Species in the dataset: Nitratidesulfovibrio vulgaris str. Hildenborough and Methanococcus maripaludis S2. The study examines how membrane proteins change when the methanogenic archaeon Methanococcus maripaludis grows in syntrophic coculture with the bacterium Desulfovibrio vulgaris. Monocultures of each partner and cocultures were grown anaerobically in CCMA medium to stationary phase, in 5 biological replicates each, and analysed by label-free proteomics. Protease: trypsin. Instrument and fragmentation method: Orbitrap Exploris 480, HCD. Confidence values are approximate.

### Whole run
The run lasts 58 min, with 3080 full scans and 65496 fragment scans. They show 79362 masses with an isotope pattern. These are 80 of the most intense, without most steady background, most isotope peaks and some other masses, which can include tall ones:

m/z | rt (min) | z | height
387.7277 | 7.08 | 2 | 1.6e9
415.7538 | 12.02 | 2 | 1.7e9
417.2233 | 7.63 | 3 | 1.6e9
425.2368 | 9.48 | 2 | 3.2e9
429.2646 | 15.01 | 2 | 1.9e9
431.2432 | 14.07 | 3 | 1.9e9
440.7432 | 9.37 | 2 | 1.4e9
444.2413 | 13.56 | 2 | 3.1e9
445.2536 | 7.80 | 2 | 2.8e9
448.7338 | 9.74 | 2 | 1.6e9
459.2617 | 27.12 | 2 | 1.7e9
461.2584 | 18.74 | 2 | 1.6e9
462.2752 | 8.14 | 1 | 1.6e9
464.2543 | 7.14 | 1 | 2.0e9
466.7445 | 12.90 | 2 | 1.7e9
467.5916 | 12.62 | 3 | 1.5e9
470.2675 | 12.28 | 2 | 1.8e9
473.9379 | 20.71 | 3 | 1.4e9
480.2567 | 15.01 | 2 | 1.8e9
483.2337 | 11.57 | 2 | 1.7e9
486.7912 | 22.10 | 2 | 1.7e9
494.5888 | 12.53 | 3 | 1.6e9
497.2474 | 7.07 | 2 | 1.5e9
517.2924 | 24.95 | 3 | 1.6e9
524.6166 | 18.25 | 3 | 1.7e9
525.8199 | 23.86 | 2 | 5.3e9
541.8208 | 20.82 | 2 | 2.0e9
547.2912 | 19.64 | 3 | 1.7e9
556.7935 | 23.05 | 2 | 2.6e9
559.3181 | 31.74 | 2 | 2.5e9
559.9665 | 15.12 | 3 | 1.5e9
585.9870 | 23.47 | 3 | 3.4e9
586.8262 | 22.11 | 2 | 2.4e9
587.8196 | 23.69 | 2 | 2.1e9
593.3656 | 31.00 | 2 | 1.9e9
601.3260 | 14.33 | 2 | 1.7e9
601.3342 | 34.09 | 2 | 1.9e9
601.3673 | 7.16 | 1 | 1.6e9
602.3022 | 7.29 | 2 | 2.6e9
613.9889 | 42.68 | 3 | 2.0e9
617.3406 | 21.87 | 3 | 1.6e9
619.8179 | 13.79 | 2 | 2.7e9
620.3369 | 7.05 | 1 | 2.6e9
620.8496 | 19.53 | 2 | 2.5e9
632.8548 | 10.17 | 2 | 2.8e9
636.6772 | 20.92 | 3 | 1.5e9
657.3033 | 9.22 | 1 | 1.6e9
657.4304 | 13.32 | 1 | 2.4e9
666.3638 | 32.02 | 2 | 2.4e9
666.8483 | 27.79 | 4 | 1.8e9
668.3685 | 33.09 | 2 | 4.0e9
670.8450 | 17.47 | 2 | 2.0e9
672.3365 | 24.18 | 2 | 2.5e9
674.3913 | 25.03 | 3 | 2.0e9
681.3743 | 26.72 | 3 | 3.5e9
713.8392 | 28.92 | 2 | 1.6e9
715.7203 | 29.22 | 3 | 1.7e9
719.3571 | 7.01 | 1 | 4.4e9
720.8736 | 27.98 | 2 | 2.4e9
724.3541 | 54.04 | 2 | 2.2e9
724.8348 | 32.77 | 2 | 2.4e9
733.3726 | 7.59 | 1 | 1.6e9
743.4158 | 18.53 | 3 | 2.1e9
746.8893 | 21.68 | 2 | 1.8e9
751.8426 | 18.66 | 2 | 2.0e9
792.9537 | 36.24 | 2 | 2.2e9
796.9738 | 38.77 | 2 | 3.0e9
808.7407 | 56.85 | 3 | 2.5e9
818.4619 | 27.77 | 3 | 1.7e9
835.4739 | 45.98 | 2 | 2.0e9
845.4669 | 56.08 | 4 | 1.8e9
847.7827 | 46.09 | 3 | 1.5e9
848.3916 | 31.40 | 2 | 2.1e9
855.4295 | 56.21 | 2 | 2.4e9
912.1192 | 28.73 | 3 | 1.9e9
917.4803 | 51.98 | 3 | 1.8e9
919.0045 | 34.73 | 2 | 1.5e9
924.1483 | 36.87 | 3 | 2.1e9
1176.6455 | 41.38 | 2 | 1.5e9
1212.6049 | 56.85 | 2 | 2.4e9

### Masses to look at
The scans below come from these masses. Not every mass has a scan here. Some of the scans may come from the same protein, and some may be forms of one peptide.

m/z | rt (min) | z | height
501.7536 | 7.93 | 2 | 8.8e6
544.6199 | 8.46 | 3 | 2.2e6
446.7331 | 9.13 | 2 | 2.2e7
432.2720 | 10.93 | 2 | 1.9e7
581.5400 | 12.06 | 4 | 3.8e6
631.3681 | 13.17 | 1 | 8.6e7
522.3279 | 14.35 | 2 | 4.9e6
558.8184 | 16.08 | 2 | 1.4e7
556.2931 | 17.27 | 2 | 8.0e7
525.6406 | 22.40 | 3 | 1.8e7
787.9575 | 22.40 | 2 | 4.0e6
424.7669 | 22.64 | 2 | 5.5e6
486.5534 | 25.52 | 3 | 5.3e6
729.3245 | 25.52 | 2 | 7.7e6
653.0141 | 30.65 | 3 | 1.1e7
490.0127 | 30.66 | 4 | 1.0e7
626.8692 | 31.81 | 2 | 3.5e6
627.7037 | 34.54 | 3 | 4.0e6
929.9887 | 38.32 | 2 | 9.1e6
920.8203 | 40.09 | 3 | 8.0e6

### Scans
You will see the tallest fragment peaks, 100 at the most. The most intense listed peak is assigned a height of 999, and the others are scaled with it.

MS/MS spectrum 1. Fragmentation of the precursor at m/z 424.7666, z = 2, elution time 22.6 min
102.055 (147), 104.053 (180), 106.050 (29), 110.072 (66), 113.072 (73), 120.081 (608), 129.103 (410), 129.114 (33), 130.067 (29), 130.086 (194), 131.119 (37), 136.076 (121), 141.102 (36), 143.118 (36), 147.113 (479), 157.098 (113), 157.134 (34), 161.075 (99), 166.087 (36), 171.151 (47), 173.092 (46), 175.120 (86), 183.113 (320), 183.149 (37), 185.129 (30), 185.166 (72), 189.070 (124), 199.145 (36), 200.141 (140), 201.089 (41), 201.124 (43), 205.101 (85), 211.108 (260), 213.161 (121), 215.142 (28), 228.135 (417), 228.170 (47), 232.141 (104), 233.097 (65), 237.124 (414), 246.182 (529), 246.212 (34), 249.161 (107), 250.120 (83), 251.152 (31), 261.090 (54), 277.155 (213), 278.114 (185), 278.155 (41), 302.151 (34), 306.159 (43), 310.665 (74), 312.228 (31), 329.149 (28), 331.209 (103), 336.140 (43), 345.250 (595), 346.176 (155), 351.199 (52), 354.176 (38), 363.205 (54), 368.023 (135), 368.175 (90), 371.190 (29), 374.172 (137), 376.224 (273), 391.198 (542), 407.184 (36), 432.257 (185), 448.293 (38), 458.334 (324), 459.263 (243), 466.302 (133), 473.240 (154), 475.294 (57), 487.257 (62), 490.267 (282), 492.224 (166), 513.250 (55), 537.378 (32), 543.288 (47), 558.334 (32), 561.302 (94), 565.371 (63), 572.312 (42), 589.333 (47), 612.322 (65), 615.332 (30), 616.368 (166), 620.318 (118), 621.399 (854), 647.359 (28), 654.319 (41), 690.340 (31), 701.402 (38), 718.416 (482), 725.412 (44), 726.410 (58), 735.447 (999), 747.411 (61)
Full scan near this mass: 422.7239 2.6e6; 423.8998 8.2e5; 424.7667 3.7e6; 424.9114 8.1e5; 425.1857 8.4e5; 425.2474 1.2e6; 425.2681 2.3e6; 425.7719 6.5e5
Best hit: LNYIVVK - very high
Peaks accounted for: 147.113 (y1), 246.182 (y2), 345.250 (y3), 458.334 (y4), 621.399 (y5), 735.447 (y6), 228.135 (b2), 391.198 (b3), 129.103 (y1-H2O), 130.086 (y1-NH3), 228.170 (y2-H2O), 718.416 (y6-NH3), 211.108 (b2-NH3), 374.172 (b3-NH3), 487.257 (b4-NH3), 200.141 (a2), 363.205 (a3), 171.151 (internal VV-CO), 185.166 (internal IV-CO), 199.145 (internal VV), 213.161 (internal IV), 249.161 (internal YI-CO), 250.120 (internal NY-CO), 277.155 (internal YI), 278.114 (internal NY), 312.228 (internal IVV), 376.224 (internal YIV), 475.294 (internal YIVV), 490.267 (internal NYIV), 136.076 (immonium Y)
Probably mixed in: EIKLVEETVGR (3+), giving 175.120 (y1), 232.141 (y2), 331.209 (y3), 432.257 (y4), 561.302 (y5), 690.340 (y6)

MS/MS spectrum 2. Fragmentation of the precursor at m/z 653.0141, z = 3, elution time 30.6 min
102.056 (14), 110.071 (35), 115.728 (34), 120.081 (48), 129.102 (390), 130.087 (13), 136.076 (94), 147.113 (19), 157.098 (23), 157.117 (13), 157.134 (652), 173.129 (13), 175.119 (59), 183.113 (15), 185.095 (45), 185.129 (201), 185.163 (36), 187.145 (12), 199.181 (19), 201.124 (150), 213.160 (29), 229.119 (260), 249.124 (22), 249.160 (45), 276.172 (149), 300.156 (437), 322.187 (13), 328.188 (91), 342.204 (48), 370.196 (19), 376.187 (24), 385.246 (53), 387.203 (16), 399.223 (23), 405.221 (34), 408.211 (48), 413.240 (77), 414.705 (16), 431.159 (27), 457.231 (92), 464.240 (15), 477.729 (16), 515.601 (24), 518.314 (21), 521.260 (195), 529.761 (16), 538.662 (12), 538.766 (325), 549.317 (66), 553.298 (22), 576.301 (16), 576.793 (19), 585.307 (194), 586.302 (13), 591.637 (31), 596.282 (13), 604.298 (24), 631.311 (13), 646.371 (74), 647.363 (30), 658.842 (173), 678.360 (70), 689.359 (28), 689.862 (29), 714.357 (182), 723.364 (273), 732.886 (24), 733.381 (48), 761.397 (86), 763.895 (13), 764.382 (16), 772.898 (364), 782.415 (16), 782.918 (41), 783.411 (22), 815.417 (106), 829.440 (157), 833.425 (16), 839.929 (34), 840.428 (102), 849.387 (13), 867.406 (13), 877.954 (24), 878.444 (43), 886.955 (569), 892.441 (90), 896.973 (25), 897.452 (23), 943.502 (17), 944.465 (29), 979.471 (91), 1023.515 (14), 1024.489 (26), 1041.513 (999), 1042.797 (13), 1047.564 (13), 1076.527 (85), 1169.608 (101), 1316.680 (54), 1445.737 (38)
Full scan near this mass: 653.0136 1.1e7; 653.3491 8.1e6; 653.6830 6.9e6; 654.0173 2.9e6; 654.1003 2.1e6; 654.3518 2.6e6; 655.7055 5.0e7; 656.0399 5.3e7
Best hit: AIDLVEFKPEHENLFR - very high
Peaks accounted for: 175.119 (y1), 322.187 (y2), 549.317 (y4), 678.360 (y5), 815.417 (y6), 408.211 (y6^2), 944.465 (y7), 1041.513 (y8), 521.260 (y8^2), 1169.608 (y9), 585.307 (y9^2), 1316.680 (y10), 658.842 (y10^2), 723.364 (y11^2), 772.898 (y12^2), 829.440 (y13^2), 553.298 (y13^3), 886.955 (y14^2), 591.637 (y14^3), 943.502 (y15^2), 185.129 (b2), 300.156 (b3), 413.240 (b4), 1024.489 (y8-NH3), 576.301 (y9-H2O^2), 576.793 (y9-NH3^2), 714.357 (y11-H2O^2), 763.895 (y12-H2O^2), 764.382 (y12-NH3^2), 877.954 (y14-H2O^2), 878.444 (y14-NH3^2), 157.134 (a2), 385.246 (a4), 201.124 (internal ID-CO), 213.160 (internal LV), 229.119 (internal ID), 276.172 (internal FK), 328.188 (internal DLV), 342.204 (internal IDL), 376.187 (internal VEF), 457.231 (internal DLVE), 102.056 (immonium E), 110.071 (immonium H), 120.081 (immonium F)

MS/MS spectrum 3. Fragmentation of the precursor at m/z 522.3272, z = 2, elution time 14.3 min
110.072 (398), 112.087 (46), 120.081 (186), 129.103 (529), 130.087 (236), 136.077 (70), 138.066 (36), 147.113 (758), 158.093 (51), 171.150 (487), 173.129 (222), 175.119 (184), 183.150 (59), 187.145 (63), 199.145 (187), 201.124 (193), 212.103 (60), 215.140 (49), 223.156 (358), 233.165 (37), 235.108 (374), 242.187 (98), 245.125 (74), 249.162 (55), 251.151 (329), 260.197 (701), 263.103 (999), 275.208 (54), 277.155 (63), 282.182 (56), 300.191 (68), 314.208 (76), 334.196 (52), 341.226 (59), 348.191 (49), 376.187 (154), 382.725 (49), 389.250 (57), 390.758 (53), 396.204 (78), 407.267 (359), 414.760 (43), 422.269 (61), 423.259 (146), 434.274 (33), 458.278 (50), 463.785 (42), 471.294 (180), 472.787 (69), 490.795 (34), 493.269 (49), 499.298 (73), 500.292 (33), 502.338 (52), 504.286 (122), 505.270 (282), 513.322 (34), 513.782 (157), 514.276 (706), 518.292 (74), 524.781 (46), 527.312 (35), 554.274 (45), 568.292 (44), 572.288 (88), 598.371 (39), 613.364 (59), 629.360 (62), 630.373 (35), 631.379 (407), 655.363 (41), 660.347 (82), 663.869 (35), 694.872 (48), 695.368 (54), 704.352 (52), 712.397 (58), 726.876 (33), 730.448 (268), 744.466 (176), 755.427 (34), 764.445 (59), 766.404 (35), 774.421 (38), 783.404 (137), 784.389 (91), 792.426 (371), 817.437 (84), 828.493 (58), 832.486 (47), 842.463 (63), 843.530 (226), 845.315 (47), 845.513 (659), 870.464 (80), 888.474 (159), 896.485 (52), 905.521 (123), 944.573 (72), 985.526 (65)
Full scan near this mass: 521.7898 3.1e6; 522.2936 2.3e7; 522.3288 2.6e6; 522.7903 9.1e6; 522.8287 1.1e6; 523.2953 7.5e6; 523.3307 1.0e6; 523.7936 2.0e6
Best hit: VVTLLENKK - very high
Peaks accounted for: 147.113 (y1), 275.208 (y2), 389.250 (y3), 518.292 (y4), 631.379 (y5), 744.466 (y6), 845.513 (y7), 423.259 (y7^2), 944.573 (y8), 472.787 (y8^2), 199.145 (b2), 300.191 (b3), 129.103 (y1-H2O), 130.087 (y1-NH3), 613.364 (y5-H2O), 828.493 (y7-NH3), 463.785 (y8-H2O^2), 282.182 (b3-H2O), 171.150 (a2), 513.322 (precursor-H2O^2), 314.208 (internal VTL)

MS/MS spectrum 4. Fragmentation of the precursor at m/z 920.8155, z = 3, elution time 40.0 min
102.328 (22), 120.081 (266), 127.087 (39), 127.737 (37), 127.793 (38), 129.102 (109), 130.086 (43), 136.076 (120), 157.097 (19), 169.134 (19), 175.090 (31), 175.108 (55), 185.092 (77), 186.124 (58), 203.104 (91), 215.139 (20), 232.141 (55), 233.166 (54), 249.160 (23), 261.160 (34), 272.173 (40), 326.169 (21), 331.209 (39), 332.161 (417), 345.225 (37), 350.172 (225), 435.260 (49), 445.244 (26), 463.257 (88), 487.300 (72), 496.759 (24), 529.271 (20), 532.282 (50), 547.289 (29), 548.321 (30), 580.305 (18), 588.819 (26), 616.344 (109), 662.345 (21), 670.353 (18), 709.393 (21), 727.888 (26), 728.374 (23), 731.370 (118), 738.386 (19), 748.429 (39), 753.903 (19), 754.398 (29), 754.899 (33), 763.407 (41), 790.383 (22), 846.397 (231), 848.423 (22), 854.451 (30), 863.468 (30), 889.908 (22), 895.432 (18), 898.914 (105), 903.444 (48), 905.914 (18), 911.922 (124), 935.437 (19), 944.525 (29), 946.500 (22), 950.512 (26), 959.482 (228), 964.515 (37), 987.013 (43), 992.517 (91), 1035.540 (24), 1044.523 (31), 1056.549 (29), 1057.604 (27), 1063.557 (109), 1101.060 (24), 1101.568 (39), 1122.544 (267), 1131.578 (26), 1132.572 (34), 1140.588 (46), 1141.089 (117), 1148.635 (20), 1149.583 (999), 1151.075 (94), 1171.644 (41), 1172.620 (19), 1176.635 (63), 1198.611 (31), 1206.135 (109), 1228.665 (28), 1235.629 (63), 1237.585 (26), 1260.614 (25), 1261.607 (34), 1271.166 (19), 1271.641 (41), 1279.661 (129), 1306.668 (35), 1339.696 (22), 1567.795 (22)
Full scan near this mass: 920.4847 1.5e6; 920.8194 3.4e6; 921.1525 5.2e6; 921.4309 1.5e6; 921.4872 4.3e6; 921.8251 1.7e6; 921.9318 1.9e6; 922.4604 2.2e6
Best hit: TTFLPLDRINGPEALYLDDEGVVGR - very high
Peaks accounted for: 232.141 (y2), 331.209 (y3), 487.300 (y5), 616.344 (y6), 731.370 (y7), 846.397 (y8), 959.482 (y9), 1122.544 (y10), 1235.629 (y11), 1306.668 (y12), 987.013 (y18^2), 1044.523 (y19^2), 1101.060 (y20^2), 1149.583 (y21^2), 1206.135 (y22^2), 1279.661 (y23^2), 203.104 (b2), 350.172 (b3), 463.257 (b4), 944.525 (b8), 1057.604 (b9), 1171.644 (b10), 1228.665 (b11), 727.888 (b13^2), 763.407 (b14^2), 1140.588 (y21-H2O^2), 1141.089 (y21-NH3^2), 1271.166 (y23-NH3^2), 185.092 (b2-H2O), 332.161 (b3-H2O), 445.244 (b4-H2O), 754.398 (b14-H2O^2), 754.899 (b14-NH3^2), 175.108 (a2), 435.260 (a4), 129.102 (internal GV-CO), 157.097 (internal GV), 233.166 (internal FL-CO), 261.160 (internal FL), 326.169 (internal PLD), 120.081 (immonium F), 136.076 (immonium Y), 1101.568 (y20^2 isotope)

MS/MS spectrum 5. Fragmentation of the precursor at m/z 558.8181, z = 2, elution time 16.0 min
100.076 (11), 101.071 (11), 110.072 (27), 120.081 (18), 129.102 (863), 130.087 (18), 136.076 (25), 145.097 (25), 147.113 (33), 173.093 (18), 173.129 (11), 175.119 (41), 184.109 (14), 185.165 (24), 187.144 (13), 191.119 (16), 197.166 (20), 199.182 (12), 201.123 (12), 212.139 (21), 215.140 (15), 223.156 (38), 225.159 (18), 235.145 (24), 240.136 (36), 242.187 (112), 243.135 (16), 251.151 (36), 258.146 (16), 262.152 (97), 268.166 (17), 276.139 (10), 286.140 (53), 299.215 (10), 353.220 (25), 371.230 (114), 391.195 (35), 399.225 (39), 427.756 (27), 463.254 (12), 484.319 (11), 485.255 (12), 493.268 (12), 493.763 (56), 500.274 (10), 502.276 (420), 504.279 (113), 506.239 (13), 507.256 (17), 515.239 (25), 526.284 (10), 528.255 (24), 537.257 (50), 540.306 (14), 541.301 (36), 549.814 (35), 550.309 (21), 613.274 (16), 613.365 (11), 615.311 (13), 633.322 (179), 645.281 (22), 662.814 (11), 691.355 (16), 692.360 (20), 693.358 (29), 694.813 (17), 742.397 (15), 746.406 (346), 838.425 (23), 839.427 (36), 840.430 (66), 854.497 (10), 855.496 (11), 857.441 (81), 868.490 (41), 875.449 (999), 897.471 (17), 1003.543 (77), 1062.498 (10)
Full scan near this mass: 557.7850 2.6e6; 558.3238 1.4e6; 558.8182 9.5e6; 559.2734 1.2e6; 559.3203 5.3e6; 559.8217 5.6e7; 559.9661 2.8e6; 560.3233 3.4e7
Best hit: IKELELESR - very high
Peaks accounted for: 175.119 (y1), 262.152 (y2), 391.195 (y3), 504.279 (y4), 633.322 (y5), 746.406 (y6), 875.449 (y7), 1003.543 (y8), 502.276 (y8^2), 242.187 (b2), 371.230 (b3), 484.319 (b4), 615.311 (y5-H2O), 857.441 (y7-H2O), 493.268 (y8-H2O^2), 493.763 (y8-NH3^2), 225.159 (b2-NH3), 353.220 (b3-H2O), 549.814 (precursor-H2O^2), 550.309 (precursor-NH3^2), 215.140 (internal EL-CO), 240.136 (internal KE-H2O), 243.135 (internal EL), 258.146 (internal KE), 500.274 (internal KELE)

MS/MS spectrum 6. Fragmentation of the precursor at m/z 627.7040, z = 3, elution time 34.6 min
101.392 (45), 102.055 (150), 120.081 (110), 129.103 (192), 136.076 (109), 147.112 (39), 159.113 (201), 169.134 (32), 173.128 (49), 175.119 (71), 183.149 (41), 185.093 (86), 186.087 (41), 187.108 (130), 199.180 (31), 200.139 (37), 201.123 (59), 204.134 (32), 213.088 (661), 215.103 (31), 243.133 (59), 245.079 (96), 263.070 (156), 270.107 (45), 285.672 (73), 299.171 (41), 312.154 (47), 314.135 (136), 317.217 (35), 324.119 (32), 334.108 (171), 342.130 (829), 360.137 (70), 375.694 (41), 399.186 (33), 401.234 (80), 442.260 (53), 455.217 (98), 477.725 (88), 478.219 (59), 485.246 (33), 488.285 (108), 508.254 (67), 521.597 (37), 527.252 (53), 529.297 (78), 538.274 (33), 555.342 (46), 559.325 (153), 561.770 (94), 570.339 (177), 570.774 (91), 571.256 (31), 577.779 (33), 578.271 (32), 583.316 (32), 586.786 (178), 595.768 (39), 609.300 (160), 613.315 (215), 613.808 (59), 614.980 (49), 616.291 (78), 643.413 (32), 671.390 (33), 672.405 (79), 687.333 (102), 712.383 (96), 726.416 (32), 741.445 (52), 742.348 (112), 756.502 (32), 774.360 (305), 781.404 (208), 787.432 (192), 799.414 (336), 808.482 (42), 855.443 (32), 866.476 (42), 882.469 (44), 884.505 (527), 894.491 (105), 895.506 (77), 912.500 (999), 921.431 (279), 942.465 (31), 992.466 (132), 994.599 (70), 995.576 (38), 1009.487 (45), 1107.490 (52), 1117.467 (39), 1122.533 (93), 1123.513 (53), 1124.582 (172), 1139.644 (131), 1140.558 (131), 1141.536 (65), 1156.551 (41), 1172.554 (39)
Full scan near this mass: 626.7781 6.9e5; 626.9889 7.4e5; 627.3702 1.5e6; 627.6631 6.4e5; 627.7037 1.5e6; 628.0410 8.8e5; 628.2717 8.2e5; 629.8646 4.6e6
Best hit: SVLEAKLPGVVDIAGNLGK at M+1 - high
Peaks accounted for: 147.112 (y1), 204.134 (y2), 317.217 (y3), 159.113 (y3^2), 488.285 (y5), 559.325 (y6), 672.405 (y7), 787.432 (y8), 1139.644 (y12), 187.108 (b2), 741.445 (b7), 994.599 (b10), 129.103 (y1-H2O), 102.055 (immonium E)

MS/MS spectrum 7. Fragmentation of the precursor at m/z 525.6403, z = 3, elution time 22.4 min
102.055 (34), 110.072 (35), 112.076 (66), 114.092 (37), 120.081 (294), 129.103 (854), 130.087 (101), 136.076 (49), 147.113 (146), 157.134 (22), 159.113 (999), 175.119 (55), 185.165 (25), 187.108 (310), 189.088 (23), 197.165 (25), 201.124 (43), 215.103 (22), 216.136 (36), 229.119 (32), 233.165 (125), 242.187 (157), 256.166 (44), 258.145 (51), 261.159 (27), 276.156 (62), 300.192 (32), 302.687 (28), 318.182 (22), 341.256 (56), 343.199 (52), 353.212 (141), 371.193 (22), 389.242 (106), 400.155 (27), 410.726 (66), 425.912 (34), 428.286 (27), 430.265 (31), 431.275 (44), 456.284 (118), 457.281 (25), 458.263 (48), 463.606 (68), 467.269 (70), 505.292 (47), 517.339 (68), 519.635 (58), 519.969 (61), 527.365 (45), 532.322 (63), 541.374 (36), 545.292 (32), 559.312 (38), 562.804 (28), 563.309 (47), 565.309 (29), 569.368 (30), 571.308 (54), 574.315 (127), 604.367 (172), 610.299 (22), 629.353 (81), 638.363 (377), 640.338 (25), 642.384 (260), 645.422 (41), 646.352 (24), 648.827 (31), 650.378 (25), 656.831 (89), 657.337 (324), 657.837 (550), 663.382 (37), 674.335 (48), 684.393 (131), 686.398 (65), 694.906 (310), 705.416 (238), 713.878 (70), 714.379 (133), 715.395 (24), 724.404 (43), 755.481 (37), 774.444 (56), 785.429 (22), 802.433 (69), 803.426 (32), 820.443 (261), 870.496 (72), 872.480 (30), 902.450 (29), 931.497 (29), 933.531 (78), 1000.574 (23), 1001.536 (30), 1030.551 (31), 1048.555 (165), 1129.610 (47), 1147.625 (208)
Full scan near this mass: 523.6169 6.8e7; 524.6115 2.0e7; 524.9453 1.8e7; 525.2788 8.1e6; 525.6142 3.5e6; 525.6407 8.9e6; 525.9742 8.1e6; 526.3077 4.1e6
Best hit: SVIKVDIDTSKLEK - very high
Peaks accounted for: 147.113 (y1), 276.156 (y2), 389.242 (y3), 517.339 (y4), 604.367 (y5), 302.687 (y5^2), 705.416 (y6), 353.212 (y6^2), 820.443 (y7), 410.726 (y7^2), 933.531 (y8), 467.269 (y8^2), 1048.555 (y9), 1147.625 (y10), 574.315 (y10^2), 638.363 (y11^2), 425.912 (y11^3), 694.906 (y12^2), 463.606 (y12^3), 187.108 (b2), 300.192 (b3), 428.286 (b4), 642.384 (b6), 870.496 (b8), 650.378 (b12^2), 129.103 (y1-H2O), 130.087 (y1-NH3), 258.145 (y2-H2O), 802.433 (y7-H2O), 458.263 (y8-H2O^2), 1030.551 (y9-H2O), 1129.610 (y10-H2O), 565.309 (y10-H2O^2), 629.353 (y11-H2O^2), 686.398 (y12-NH3^2), 159.113 (a2), 519.635 (precursor-H2O^3), 519.969 (precursor-NH3^3), 189.088 (internal TS), 201.124 (internal DI-CO), 215.103 (internal VD), 216.136 (internal SK), 229.119 (internal DI), 242.187 (internal IK), 341.256 (internal VIK), 343.199 (internal KVD), 430.265 (internal TSKL), 456.284 (internal IKVD), 102.055 (immonium E)

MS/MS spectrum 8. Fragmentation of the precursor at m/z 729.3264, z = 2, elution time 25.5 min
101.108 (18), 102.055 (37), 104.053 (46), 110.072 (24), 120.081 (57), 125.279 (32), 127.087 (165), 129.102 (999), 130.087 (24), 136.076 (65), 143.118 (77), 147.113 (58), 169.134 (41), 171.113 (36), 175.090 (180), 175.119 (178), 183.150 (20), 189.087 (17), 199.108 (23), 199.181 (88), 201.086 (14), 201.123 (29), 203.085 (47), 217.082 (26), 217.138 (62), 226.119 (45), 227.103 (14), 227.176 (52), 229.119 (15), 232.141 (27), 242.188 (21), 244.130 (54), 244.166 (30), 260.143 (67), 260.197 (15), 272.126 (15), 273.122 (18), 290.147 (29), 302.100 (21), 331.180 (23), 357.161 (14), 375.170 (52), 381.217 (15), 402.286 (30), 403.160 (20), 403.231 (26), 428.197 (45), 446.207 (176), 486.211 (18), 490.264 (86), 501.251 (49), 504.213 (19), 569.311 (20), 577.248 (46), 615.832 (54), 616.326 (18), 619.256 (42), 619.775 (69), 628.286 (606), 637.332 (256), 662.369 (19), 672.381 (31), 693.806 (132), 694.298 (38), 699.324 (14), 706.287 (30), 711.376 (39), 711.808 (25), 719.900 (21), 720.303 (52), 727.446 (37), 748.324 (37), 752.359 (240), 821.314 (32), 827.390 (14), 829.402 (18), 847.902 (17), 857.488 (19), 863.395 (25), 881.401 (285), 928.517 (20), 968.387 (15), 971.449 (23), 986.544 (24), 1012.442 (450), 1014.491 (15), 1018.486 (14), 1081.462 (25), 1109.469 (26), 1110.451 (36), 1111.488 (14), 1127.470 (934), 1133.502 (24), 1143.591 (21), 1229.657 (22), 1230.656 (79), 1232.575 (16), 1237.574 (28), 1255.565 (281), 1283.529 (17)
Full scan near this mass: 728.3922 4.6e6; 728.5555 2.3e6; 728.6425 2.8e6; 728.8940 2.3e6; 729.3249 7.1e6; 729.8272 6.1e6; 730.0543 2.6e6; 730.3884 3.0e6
Best hit: AMKDMEDFSLDR - very high
Peaks accounted for: 175.119 (y1), 290.147 (y2), 403.231 (y3), 490.264 (y4), 637.332 (y5), 752.359 (y6), 881.401 (y7), 1012.442 (y8), 1127.470 (y9), 1255.565 (y10), 628.286 (y10^2), 693.806 (y11^2), 203.085 (b2), 331.180 (b3), 446.207 (b4), 577.248 (b5), 706.287 (b6), 821.314 (b7), 968.387 (b8), 1283.529 (b11), 273.122 (y2-NH3), 863.395 (y7-H2O), 1109.469 (y9-H2O), 1110.451 (y9-NH3), 619.775 (y10-NH3^2), 428.197 (b4-H2O), 175.090 (a2), 201.123 (internal SL), 229.119 (internal LD), 244.130 (internal KD), 260.143 (internal MK), 375.170 (internal MKD), 504.213 (internal KDME), 101.108 (immonium K), 102.055 (immonium E), 104.053 (immonium M), 120.081 (immonium F)

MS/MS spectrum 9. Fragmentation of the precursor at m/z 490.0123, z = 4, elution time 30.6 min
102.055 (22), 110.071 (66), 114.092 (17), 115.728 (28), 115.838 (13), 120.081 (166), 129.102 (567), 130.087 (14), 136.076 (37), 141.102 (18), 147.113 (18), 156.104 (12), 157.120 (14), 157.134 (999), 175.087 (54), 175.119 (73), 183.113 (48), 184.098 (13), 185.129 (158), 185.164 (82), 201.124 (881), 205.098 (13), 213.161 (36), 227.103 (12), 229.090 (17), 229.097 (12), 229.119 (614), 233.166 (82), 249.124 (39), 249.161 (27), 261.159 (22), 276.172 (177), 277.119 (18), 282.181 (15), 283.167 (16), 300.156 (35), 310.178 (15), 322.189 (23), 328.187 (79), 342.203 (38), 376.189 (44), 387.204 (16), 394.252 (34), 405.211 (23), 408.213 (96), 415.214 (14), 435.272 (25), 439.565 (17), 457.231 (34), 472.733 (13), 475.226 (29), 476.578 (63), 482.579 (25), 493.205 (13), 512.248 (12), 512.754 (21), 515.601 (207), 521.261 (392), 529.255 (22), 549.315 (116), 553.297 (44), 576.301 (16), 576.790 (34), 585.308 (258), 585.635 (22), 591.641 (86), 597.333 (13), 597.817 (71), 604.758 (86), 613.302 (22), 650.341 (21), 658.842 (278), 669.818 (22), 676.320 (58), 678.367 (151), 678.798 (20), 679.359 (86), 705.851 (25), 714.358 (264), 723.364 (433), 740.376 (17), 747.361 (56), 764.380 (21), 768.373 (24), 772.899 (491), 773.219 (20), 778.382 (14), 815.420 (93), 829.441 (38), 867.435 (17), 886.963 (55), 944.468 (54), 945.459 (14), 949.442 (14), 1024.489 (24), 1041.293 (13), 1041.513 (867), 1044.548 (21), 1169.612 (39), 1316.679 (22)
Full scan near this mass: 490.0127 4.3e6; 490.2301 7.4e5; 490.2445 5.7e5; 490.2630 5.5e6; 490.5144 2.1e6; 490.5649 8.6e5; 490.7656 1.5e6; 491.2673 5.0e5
Same neutral mass as scan 2, at another charge and at about the same time. Shared peaks include that scan's y10, y10^2, y11^2, y12^2, y13^2, y13^3, y14^2 and y14^3.
Best hit: AIDLVEFKPEHENLFR - very high
Peaks accounted for: 175.119 (y1), 322.189 (y2), 435.272 (y3), 549.315 (y4), 815.420 (y6), 408.213 (y6^2), 944.468 (y7), 472.733 (y7^2), 1041.513 (y8), 521.261 (y8^2), 1169.612 (y9), 585.308 (y9^2), 1316.679 (y10), 658.842 (y10^2), 439.565 (y10^3), 723.364 (y11^2), 482.579 (y11^3), 772.899 (y12^2), 515.601 (y12^3), 829.441 (y13^2), 553.297 (y13^3), 886.963 (y14^2), 591.641 (y14^3), 185.129 (b2), 300.156 (b3), 1024.489 (y8-NH3), 576.301 (y9-H2O^2), 576.790 (y9-NH3^2), 714.358 (y11-H2O^2), 764.380 (y12-NH3^2), 157.134 (a2), 185.164 (internal LV-CO), 201.124 (internal ID-CO), 213.161 (internal LV), 227.103 (internal PE), 229.119 (internal ID), 233.166 (internal LF-CO), 249.124 (internal EF-CO), 261.159 (internal LF), 276.172 (internal FK), 277.119 (internal EF), 328.187 (internal DLV), 342.203 (internal IDL), 376.189 (internal VEF), 457.231 (internal DLVE), 493.205 (internal PEHE), 102.055 (immonium E), 110.071 (immonium H), 120.081 (immonium F)

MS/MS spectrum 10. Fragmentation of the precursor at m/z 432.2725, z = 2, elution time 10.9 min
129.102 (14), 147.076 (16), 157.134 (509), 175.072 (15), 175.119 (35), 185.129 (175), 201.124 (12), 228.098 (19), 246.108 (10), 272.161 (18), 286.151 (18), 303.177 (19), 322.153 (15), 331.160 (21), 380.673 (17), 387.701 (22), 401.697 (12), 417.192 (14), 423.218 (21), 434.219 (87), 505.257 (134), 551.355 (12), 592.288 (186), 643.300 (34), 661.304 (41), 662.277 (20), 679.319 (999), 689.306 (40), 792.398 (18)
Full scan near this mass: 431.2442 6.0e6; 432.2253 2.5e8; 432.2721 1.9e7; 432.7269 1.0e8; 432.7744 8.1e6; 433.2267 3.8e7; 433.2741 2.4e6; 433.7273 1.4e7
Best hit: AIQYLKK - high
Peaks accounted for: 551.355 (y4), 185.129 (b2), 129.102 (y1-H2O), 157.134 (a2)
Probably mixed in: ALSSAMQR (2+), giving 175.119 (y1), 272.161 (b3), 303.177 (y2), 434.219 (y3), 505.257 (y4), 592.288 (y5), 679.319 (y6), 792.398 (y7)

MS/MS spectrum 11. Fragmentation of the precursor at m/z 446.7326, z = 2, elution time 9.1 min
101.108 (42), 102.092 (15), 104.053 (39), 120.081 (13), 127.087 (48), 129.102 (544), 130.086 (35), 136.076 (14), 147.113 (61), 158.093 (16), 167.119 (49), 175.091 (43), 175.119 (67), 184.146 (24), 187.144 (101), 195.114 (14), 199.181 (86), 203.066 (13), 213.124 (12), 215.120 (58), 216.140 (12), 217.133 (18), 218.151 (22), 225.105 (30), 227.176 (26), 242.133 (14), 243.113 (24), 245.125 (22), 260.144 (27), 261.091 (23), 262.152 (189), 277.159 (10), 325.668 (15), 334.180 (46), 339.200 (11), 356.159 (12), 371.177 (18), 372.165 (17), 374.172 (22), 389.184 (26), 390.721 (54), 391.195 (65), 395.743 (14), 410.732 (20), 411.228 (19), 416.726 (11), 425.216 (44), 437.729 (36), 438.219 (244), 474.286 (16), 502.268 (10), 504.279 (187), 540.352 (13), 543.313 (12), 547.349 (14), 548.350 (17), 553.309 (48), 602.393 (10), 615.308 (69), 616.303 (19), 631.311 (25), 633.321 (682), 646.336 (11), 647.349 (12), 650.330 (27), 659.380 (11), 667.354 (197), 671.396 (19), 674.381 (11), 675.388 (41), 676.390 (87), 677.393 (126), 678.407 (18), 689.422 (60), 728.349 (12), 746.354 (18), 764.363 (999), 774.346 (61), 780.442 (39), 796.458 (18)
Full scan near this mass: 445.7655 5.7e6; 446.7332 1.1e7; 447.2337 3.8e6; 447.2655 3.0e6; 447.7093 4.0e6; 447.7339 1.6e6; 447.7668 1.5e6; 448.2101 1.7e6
Best hit: KMELESR - very high
Peaks accounted for: 175.119 (y1), 262.152 (y2), 391.195 (y3), 504.279 (y4), 633.321 (y5), 764.363 (y6), 260.144 (b2), 389.184 (b3), 502.268 (b4), 631.311 (b5), 158.093 (y1-NH3), 245.125 (y2-NH3), 374.172 (y3-NH3), 615.308 (y5-H2O), 746.354 (y6-H2O), 242.133 (b2-H2O), 243.113 (b2-NH3), 371.177 (b3-H2O), 101.108 (a1), 437.729 (precursor-H2O^2), 438.219 (precursor-NH3^2), 261.091 (internal ME), 104.053 (immonium M)
Probably mixed in: LLNKYSR (2+), giving 227.176 (b2), 425.216 (y3), 553.309 (y4), 667.354 (y5), 780.442 (y6)

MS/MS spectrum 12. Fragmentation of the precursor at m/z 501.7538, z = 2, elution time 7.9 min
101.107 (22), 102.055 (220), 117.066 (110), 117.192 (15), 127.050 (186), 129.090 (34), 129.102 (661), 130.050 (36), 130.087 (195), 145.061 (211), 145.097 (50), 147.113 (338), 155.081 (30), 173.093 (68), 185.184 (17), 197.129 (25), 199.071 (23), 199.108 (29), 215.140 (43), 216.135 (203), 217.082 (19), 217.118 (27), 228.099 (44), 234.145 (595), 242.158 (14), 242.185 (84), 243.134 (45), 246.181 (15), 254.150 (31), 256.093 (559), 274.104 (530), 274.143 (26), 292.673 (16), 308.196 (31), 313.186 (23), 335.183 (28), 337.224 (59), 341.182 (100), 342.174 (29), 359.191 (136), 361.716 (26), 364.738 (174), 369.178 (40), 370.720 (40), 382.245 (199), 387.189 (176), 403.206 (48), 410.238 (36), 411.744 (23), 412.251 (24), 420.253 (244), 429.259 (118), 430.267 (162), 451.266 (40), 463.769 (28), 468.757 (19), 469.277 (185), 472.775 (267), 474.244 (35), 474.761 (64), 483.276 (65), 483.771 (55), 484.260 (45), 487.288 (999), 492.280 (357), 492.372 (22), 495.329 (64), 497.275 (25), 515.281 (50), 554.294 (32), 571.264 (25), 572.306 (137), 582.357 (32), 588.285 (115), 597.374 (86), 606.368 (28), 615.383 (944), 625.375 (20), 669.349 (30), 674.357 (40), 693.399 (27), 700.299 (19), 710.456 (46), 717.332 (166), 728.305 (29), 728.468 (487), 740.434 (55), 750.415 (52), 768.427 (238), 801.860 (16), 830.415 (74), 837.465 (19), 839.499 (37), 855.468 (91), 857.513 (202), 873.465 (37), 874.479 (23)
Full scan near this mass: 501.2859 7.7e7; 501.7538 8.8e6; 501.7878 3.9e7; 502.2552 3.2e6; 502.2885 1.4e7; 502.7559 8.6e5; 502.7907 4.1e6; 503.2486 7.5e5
Best hit: TAIENAGGNR - moderate
Peaks accounted for: 403.206 (y4), 474.244 (y5), 588.285 (y6), 717.332 (y7), 830.415 (y8), 173.093 (b2), 571.264 (y6-NH3), 700.299 (y7-NH3), 155.081 (b2-H2O), 145.097 (a2), 102.055 (immonium E)
Probably mixed in: GSEIKGPVSK (2+), giving 145.061 (b2), 147.113 (y1), 234.145 (y2), 274.104 (b3), 387.189 (b4), 430.267 (y4), 487.288 (y5), 515.281 (b5), 572.306 (b6), 615.383 (y6), 728.468 (y7), 768.427 (b8), 857.513 (y8)

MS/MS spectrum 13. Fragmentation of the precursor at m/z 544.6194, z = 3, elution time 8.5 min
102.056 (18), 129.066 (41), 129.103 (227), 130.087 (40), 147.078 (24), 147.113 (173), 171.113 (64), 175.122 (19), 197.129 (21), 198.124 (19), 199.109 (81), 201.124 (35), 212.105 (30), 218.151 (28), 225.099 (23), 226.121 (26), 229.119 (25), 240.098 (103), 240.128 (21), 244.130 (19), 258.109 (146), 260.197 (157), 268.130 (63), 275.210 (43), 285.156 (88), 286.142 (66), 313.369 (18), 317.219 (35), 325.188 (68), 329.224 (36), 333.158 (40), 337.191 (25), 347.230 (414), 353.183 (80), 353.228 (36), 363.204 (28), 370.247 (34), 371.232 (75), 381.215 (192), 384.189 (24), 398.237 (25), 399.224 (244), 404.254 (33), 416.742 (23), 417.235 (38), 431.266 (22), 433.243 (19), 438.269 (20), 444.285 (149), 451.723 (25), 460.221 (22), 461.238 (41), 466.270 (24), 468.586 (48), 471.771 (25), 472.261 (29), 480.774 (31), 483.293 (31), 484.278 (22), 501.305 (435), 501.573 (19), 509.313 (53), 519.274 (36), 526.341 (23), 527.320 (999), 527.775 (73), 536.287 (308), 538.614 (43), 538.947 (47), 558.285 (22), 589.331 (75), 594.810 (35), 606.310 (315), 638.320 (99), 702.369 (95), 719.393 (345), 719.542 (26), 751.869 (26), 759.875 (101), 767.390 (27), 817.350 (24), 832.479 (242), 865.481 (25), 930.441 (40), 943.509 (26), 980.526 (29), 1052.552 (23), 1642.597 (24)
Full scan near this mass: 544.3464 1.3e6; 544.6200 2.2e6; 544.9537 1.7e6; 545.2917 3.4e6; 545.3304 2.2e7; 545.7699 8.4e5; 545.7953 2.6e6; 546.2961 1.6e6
Best hit: LDKSHADYIKENAK - high
Peaks accounted for: 147.113 (y1), 218.151 (y2), 461.238 (y4), 589.331 (y5), 865.481 (y7), 433.243 (y7^2), 594.810 (y10^2), 638.320 (y11^2), 702.369 (y12^2), 468.586 (y12^3), 759.875 (y13^2), 229.119 (b2), 384.189 (b7^2), 930.441 (b8), 129.103 (y1-H2O), 130.087 (y1-NH3), 201.124 (a2), 538.614 (precursor-H2O^3), 538.947 (precursor-NH3^3), 102.056 (immonium E)
Probably mixed in: EQIISDEKK (2+), giving 258.109 (b2), 275.210 (y2), 404.254 (y3), 484.278 (b4), 606.310 (y5), 719.393 (y6), 832.479 (y7)

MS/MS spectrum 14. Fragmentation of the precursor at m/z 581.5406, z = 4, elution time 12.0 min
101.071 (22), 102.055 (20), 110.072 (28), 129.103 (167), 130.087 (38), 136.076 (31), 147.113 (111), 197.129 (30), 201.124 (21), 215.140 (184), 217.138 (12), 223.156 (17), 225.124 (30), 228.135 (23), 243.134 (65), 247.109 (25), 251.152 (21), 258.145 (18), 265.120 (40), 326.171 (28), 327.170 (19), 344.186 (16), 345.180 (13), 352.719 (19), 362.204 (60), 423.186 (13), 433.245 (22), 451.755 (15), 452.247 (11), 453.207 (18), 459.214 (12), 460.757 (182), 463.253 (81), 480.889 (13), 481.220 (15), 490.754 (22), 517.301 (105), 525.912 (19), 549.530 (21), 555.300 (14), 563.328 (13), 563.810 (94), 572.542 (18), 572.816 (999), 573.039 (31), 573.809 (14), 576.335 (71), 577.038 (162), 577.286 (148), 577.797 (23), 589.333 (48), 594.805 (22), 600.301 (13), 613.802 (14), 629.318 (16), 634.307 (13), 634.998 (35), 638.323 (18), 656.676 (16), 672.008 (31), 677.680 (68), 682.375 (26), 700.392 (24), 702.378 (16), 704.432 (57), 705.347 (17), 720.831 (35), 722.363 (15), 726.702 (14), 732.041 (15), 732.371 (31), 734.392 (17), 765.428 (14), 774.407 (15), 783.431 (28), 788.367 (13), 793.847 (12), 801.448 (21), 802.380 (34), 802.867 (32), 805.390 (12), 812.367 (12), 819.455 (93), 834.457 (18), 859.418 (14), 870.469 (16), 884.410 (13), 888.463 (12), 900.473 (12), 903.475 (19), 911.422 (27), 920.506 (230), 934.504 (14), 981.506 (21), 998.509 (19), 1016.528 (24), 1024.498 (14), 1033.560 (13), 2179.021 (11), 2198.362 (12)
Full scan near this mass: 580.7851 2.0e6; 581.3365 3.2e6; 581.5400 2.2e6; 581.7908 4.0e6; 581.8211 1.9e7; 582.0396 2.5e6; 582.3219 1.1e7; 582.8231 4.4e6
Against scan 13, this peptide measures about 691.30 Da heavier. Shared peaks include that scan's y1, y5, y7^2, y10^2, y11^2 and y12^2.
Best hit: EYQDRLDKSHADYIKENAK - very high
Peaks accounted for: 147.113 (y1), 589.333 (y5), 433.245 (y7^2), 490.754 (y8^2), 594.805 (y10^2), 638.323 (y11^2), 702.378 (y12^2), 634.998 (y16^3), 677.680 (y17^3), 732.041 (y18^3), 805.390 (b6), 129.103 (y1-H2O), 130.087 (y1-NH3), 201.124 (y2-NH3), 629.318 (y11-H2O^2), 788.367 (b6-NH3), 720.831 (b12-H2O^2), 802.867 (b13-NH3^2), 102.055 (a1), 265.120 (a2), 577.038 (precursor-H2O^4), 577.286 (precursor-NH3^4), 101.071 (immonium Q), 110.072 (immonium H), 136.076 (immonium Y), 732.371 (y18^3 isotope)
Probably mixed in: ELTDKLTSQK (2+), giving 243.134 (b2), 344.186 (b3), 362.204 (y3), 459.214 (b4), 463.253 (y4), 576.335 (y5), 700.392 (b6), 704.432 (y6), 920.506 (y8), 1016.528 (b9)

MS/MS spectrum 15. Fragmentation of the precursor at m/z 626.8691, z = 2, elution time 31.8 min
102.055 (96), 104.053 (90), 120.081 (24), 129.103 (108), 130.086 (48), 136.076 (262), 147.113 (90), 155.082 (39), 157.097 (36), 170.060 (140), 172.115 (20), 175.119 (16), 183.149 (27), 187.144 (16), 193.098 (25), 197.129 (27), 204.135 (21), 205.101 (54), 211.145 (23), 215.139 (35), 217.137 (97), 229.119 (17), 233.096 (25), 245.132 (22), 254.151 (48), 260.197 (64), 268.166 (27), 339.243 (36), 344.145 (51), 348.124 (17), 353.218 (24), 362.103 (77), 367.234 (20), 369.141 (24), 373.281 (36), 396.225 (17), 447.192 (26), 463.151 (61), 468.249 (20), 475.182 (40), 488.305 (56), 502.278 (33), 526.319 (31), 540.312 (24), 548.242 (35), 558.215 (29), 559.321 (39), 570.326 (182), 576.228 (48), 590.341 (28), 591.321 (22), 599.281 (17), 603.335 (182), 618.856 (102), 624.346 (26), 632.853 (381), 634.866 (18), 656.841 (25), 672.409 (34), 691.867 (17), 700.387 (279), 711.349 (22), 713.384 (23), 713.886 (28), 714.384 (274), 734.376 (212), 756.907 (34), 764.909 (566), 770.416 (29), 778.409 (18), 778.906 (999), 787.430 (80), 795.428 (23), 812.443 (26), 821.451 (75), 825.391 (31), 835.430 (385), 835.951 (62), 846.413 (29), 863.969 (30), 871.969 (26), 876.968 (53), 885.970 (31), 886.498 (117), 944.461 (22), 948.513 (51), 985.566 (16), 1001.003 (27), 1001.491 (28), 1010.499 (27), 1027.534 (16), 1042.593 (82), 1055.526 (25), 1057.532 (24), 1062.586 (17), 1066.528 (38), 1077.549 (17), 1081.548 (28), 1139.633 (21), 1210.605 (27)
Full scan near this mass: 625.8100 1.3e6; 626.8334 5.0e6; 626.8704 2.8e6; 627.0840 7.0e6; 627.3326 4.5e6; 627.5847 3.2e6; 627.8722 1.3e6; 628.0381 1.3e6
Best hit: LPGVVDIAGNLGK - high
Peaks accounted for: 147.113 (y1), 204.135 (y2), 559.321 (y6), 672.409 (y7), 787.430 (y8), 886.498 (y9), 985.566 (y10), 1042.593 (y11), 570.326 (y12^2), 211.145 (b2), 268.166 (b3), 367.234 (b4), 129.103 (y1-H2O), 130.086 (y1-NH3), 183.149 (a2), 339.243 (a4)
Probably mixed in: MITRPGRPGIQGYEITMDDLIK (4+), giving 245.132 (b2), 260.197 (y2), 373.281 (y3), 502.278 (b4), 603.335 (y5), 734.376 (y6), 835.430 (y7), 948.513 (y8), 1077.549 (y9)

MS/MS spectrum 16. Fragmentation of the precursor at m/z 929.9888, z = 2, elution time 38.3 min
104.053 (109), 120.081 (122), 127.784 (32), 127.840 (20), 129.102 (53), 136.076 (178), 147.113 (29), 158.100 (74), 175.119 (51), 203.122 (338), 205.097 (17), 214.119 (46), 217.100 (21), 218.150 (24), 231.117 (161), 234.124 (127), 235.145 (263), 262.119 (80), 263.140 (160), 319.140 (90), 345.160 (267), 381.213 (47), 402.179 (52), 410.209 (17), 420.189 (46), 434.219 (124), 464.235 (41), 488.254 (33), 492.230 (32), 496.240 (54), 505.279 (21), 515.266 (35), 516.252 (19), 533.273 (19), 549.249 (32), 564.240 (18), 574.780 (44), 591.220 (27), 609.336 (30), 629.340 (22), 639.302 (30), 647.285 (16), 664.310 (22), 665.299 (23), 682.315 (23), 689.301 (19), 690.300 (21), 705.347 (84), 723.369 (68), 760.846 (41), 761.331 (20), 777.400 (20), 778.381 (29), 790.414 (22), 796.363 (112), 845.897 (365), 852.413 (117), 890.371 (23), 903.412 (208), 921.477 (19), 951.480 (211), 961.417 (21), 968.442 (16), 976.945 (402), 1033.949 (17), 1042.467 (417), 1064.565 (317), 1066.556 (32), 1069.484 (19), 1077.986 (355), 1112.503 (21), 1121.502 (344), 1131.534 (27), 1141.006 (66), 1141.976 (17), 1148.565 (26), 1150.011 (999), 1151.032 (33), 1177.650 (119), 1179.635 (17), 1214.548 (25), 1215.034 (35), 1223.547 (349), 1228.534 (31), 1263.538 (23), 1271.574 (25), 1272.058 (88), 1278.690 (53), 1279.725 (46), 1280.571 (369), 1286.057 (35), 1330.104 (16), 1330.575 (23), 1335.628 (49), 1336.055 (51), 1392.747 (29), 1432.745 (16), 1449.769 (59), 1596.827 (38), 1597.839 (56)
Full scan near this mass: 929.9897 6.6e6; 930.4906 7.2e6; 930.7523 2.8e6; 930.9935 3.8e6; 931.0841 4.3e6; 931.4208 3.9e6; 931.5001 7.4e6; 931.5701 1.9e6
Best hit: YVFGNTIIVENLDYAK - very high
Peaks accounted for: 147.113 (y1), 218.150 (y2), 381.213 (y3), 496.240 (y4), 723.369 (y6), 852.413 (y7), 951.480 (y8), 1064.565 (y9), 1177.650 (y10), 1278.690 (y11), 1392.747 (y12), 1449.769 (y13), 1596.827 (y14), 263.140 (b2), 410.209 (b3), 682.315 (b6), 129.102 (y1-H2O), 1432.745 (y13-NH3), 664.310 (b6-H2O), 665.299 (b6-NH3), 777.400 (b7-H2O), 778.381 (b7-NH3), 235.145 (a2), 921.477 (precursor-NH3^2), 319.140 (internal FGN), 420.189 (internal FGNT), 120.081 (immonium F), 136.076 (immonium Y), 1597.839 (y14 isotope)
Probably mixed in: MVNFGSAMFDVANEEGLASDRDQMR (3+), giving 175.119 (y1), 231.117 (b2), 345.160 (b3), 434.219 (y3), 492.230 (b4), 549.249 (b5), 705.347 (y5)

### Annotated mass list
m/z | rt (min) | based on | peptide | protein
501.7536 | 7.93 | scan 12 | TAIENAGGNR (uncertain) | smc1, if the peptide is right
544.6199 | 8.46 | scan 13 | LDKSHADYIKENAK | smc1
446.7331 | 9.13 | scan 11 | KMELESR | smc1
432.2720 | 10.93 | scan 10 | AIQYLKK | smc1
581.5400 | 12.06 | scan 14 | EYQDRLDKSHADYIKENAK | smc1
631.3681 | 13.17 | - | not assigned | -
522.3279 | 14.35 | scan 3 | VVTLLENKK | smc1
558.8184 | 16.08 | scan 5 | IKELELESR | smc1
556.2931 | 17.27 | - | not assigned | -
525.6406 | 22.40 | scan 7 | SVIKVDIDTSKLEK | smc1
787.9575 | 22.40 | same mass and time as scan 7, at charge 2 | SVIKVDIDTSKLEK | smc1
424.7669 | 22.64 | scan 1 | LNYIVVK | smc1
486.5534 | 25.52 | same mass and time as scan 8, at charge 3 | AMKDMEDFSLDR | smc1
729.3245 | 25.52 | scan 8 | AMKDMEDFSLDR | smc1
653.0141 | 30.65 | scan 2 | AIDLVEFKPEHENLFR | smc1
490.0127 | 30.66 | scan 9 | AIDLVEFKPEHENLFR | smc1
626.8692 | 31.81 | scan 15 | LPGVVDIAGNLGK | smc1
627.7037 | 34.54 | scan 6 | SVLEAKLPGVVDIAGNLGK at M+1 | smc1
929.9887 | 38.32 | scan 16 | YVFGNTIIVENLDYAK | smc1
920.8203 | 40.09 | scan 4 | TTFLPLDRINGPEALYLDDEGVVGR | smc1

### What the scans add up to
- Scans 1, 2, 3, 4, 5, 6, 7, 8, 9, 10, 11, 13, 14, 15 and 16: 14 peptides of Chromosome partition protein Smc (smc1, Q6LXF4). These scans cover residues 487-514, 517-528, 532-550, 567-573, 581-587, 593-649, 682-695, 728-734 and 756-764 of its 1189 residues. Scan 12 may belong here too.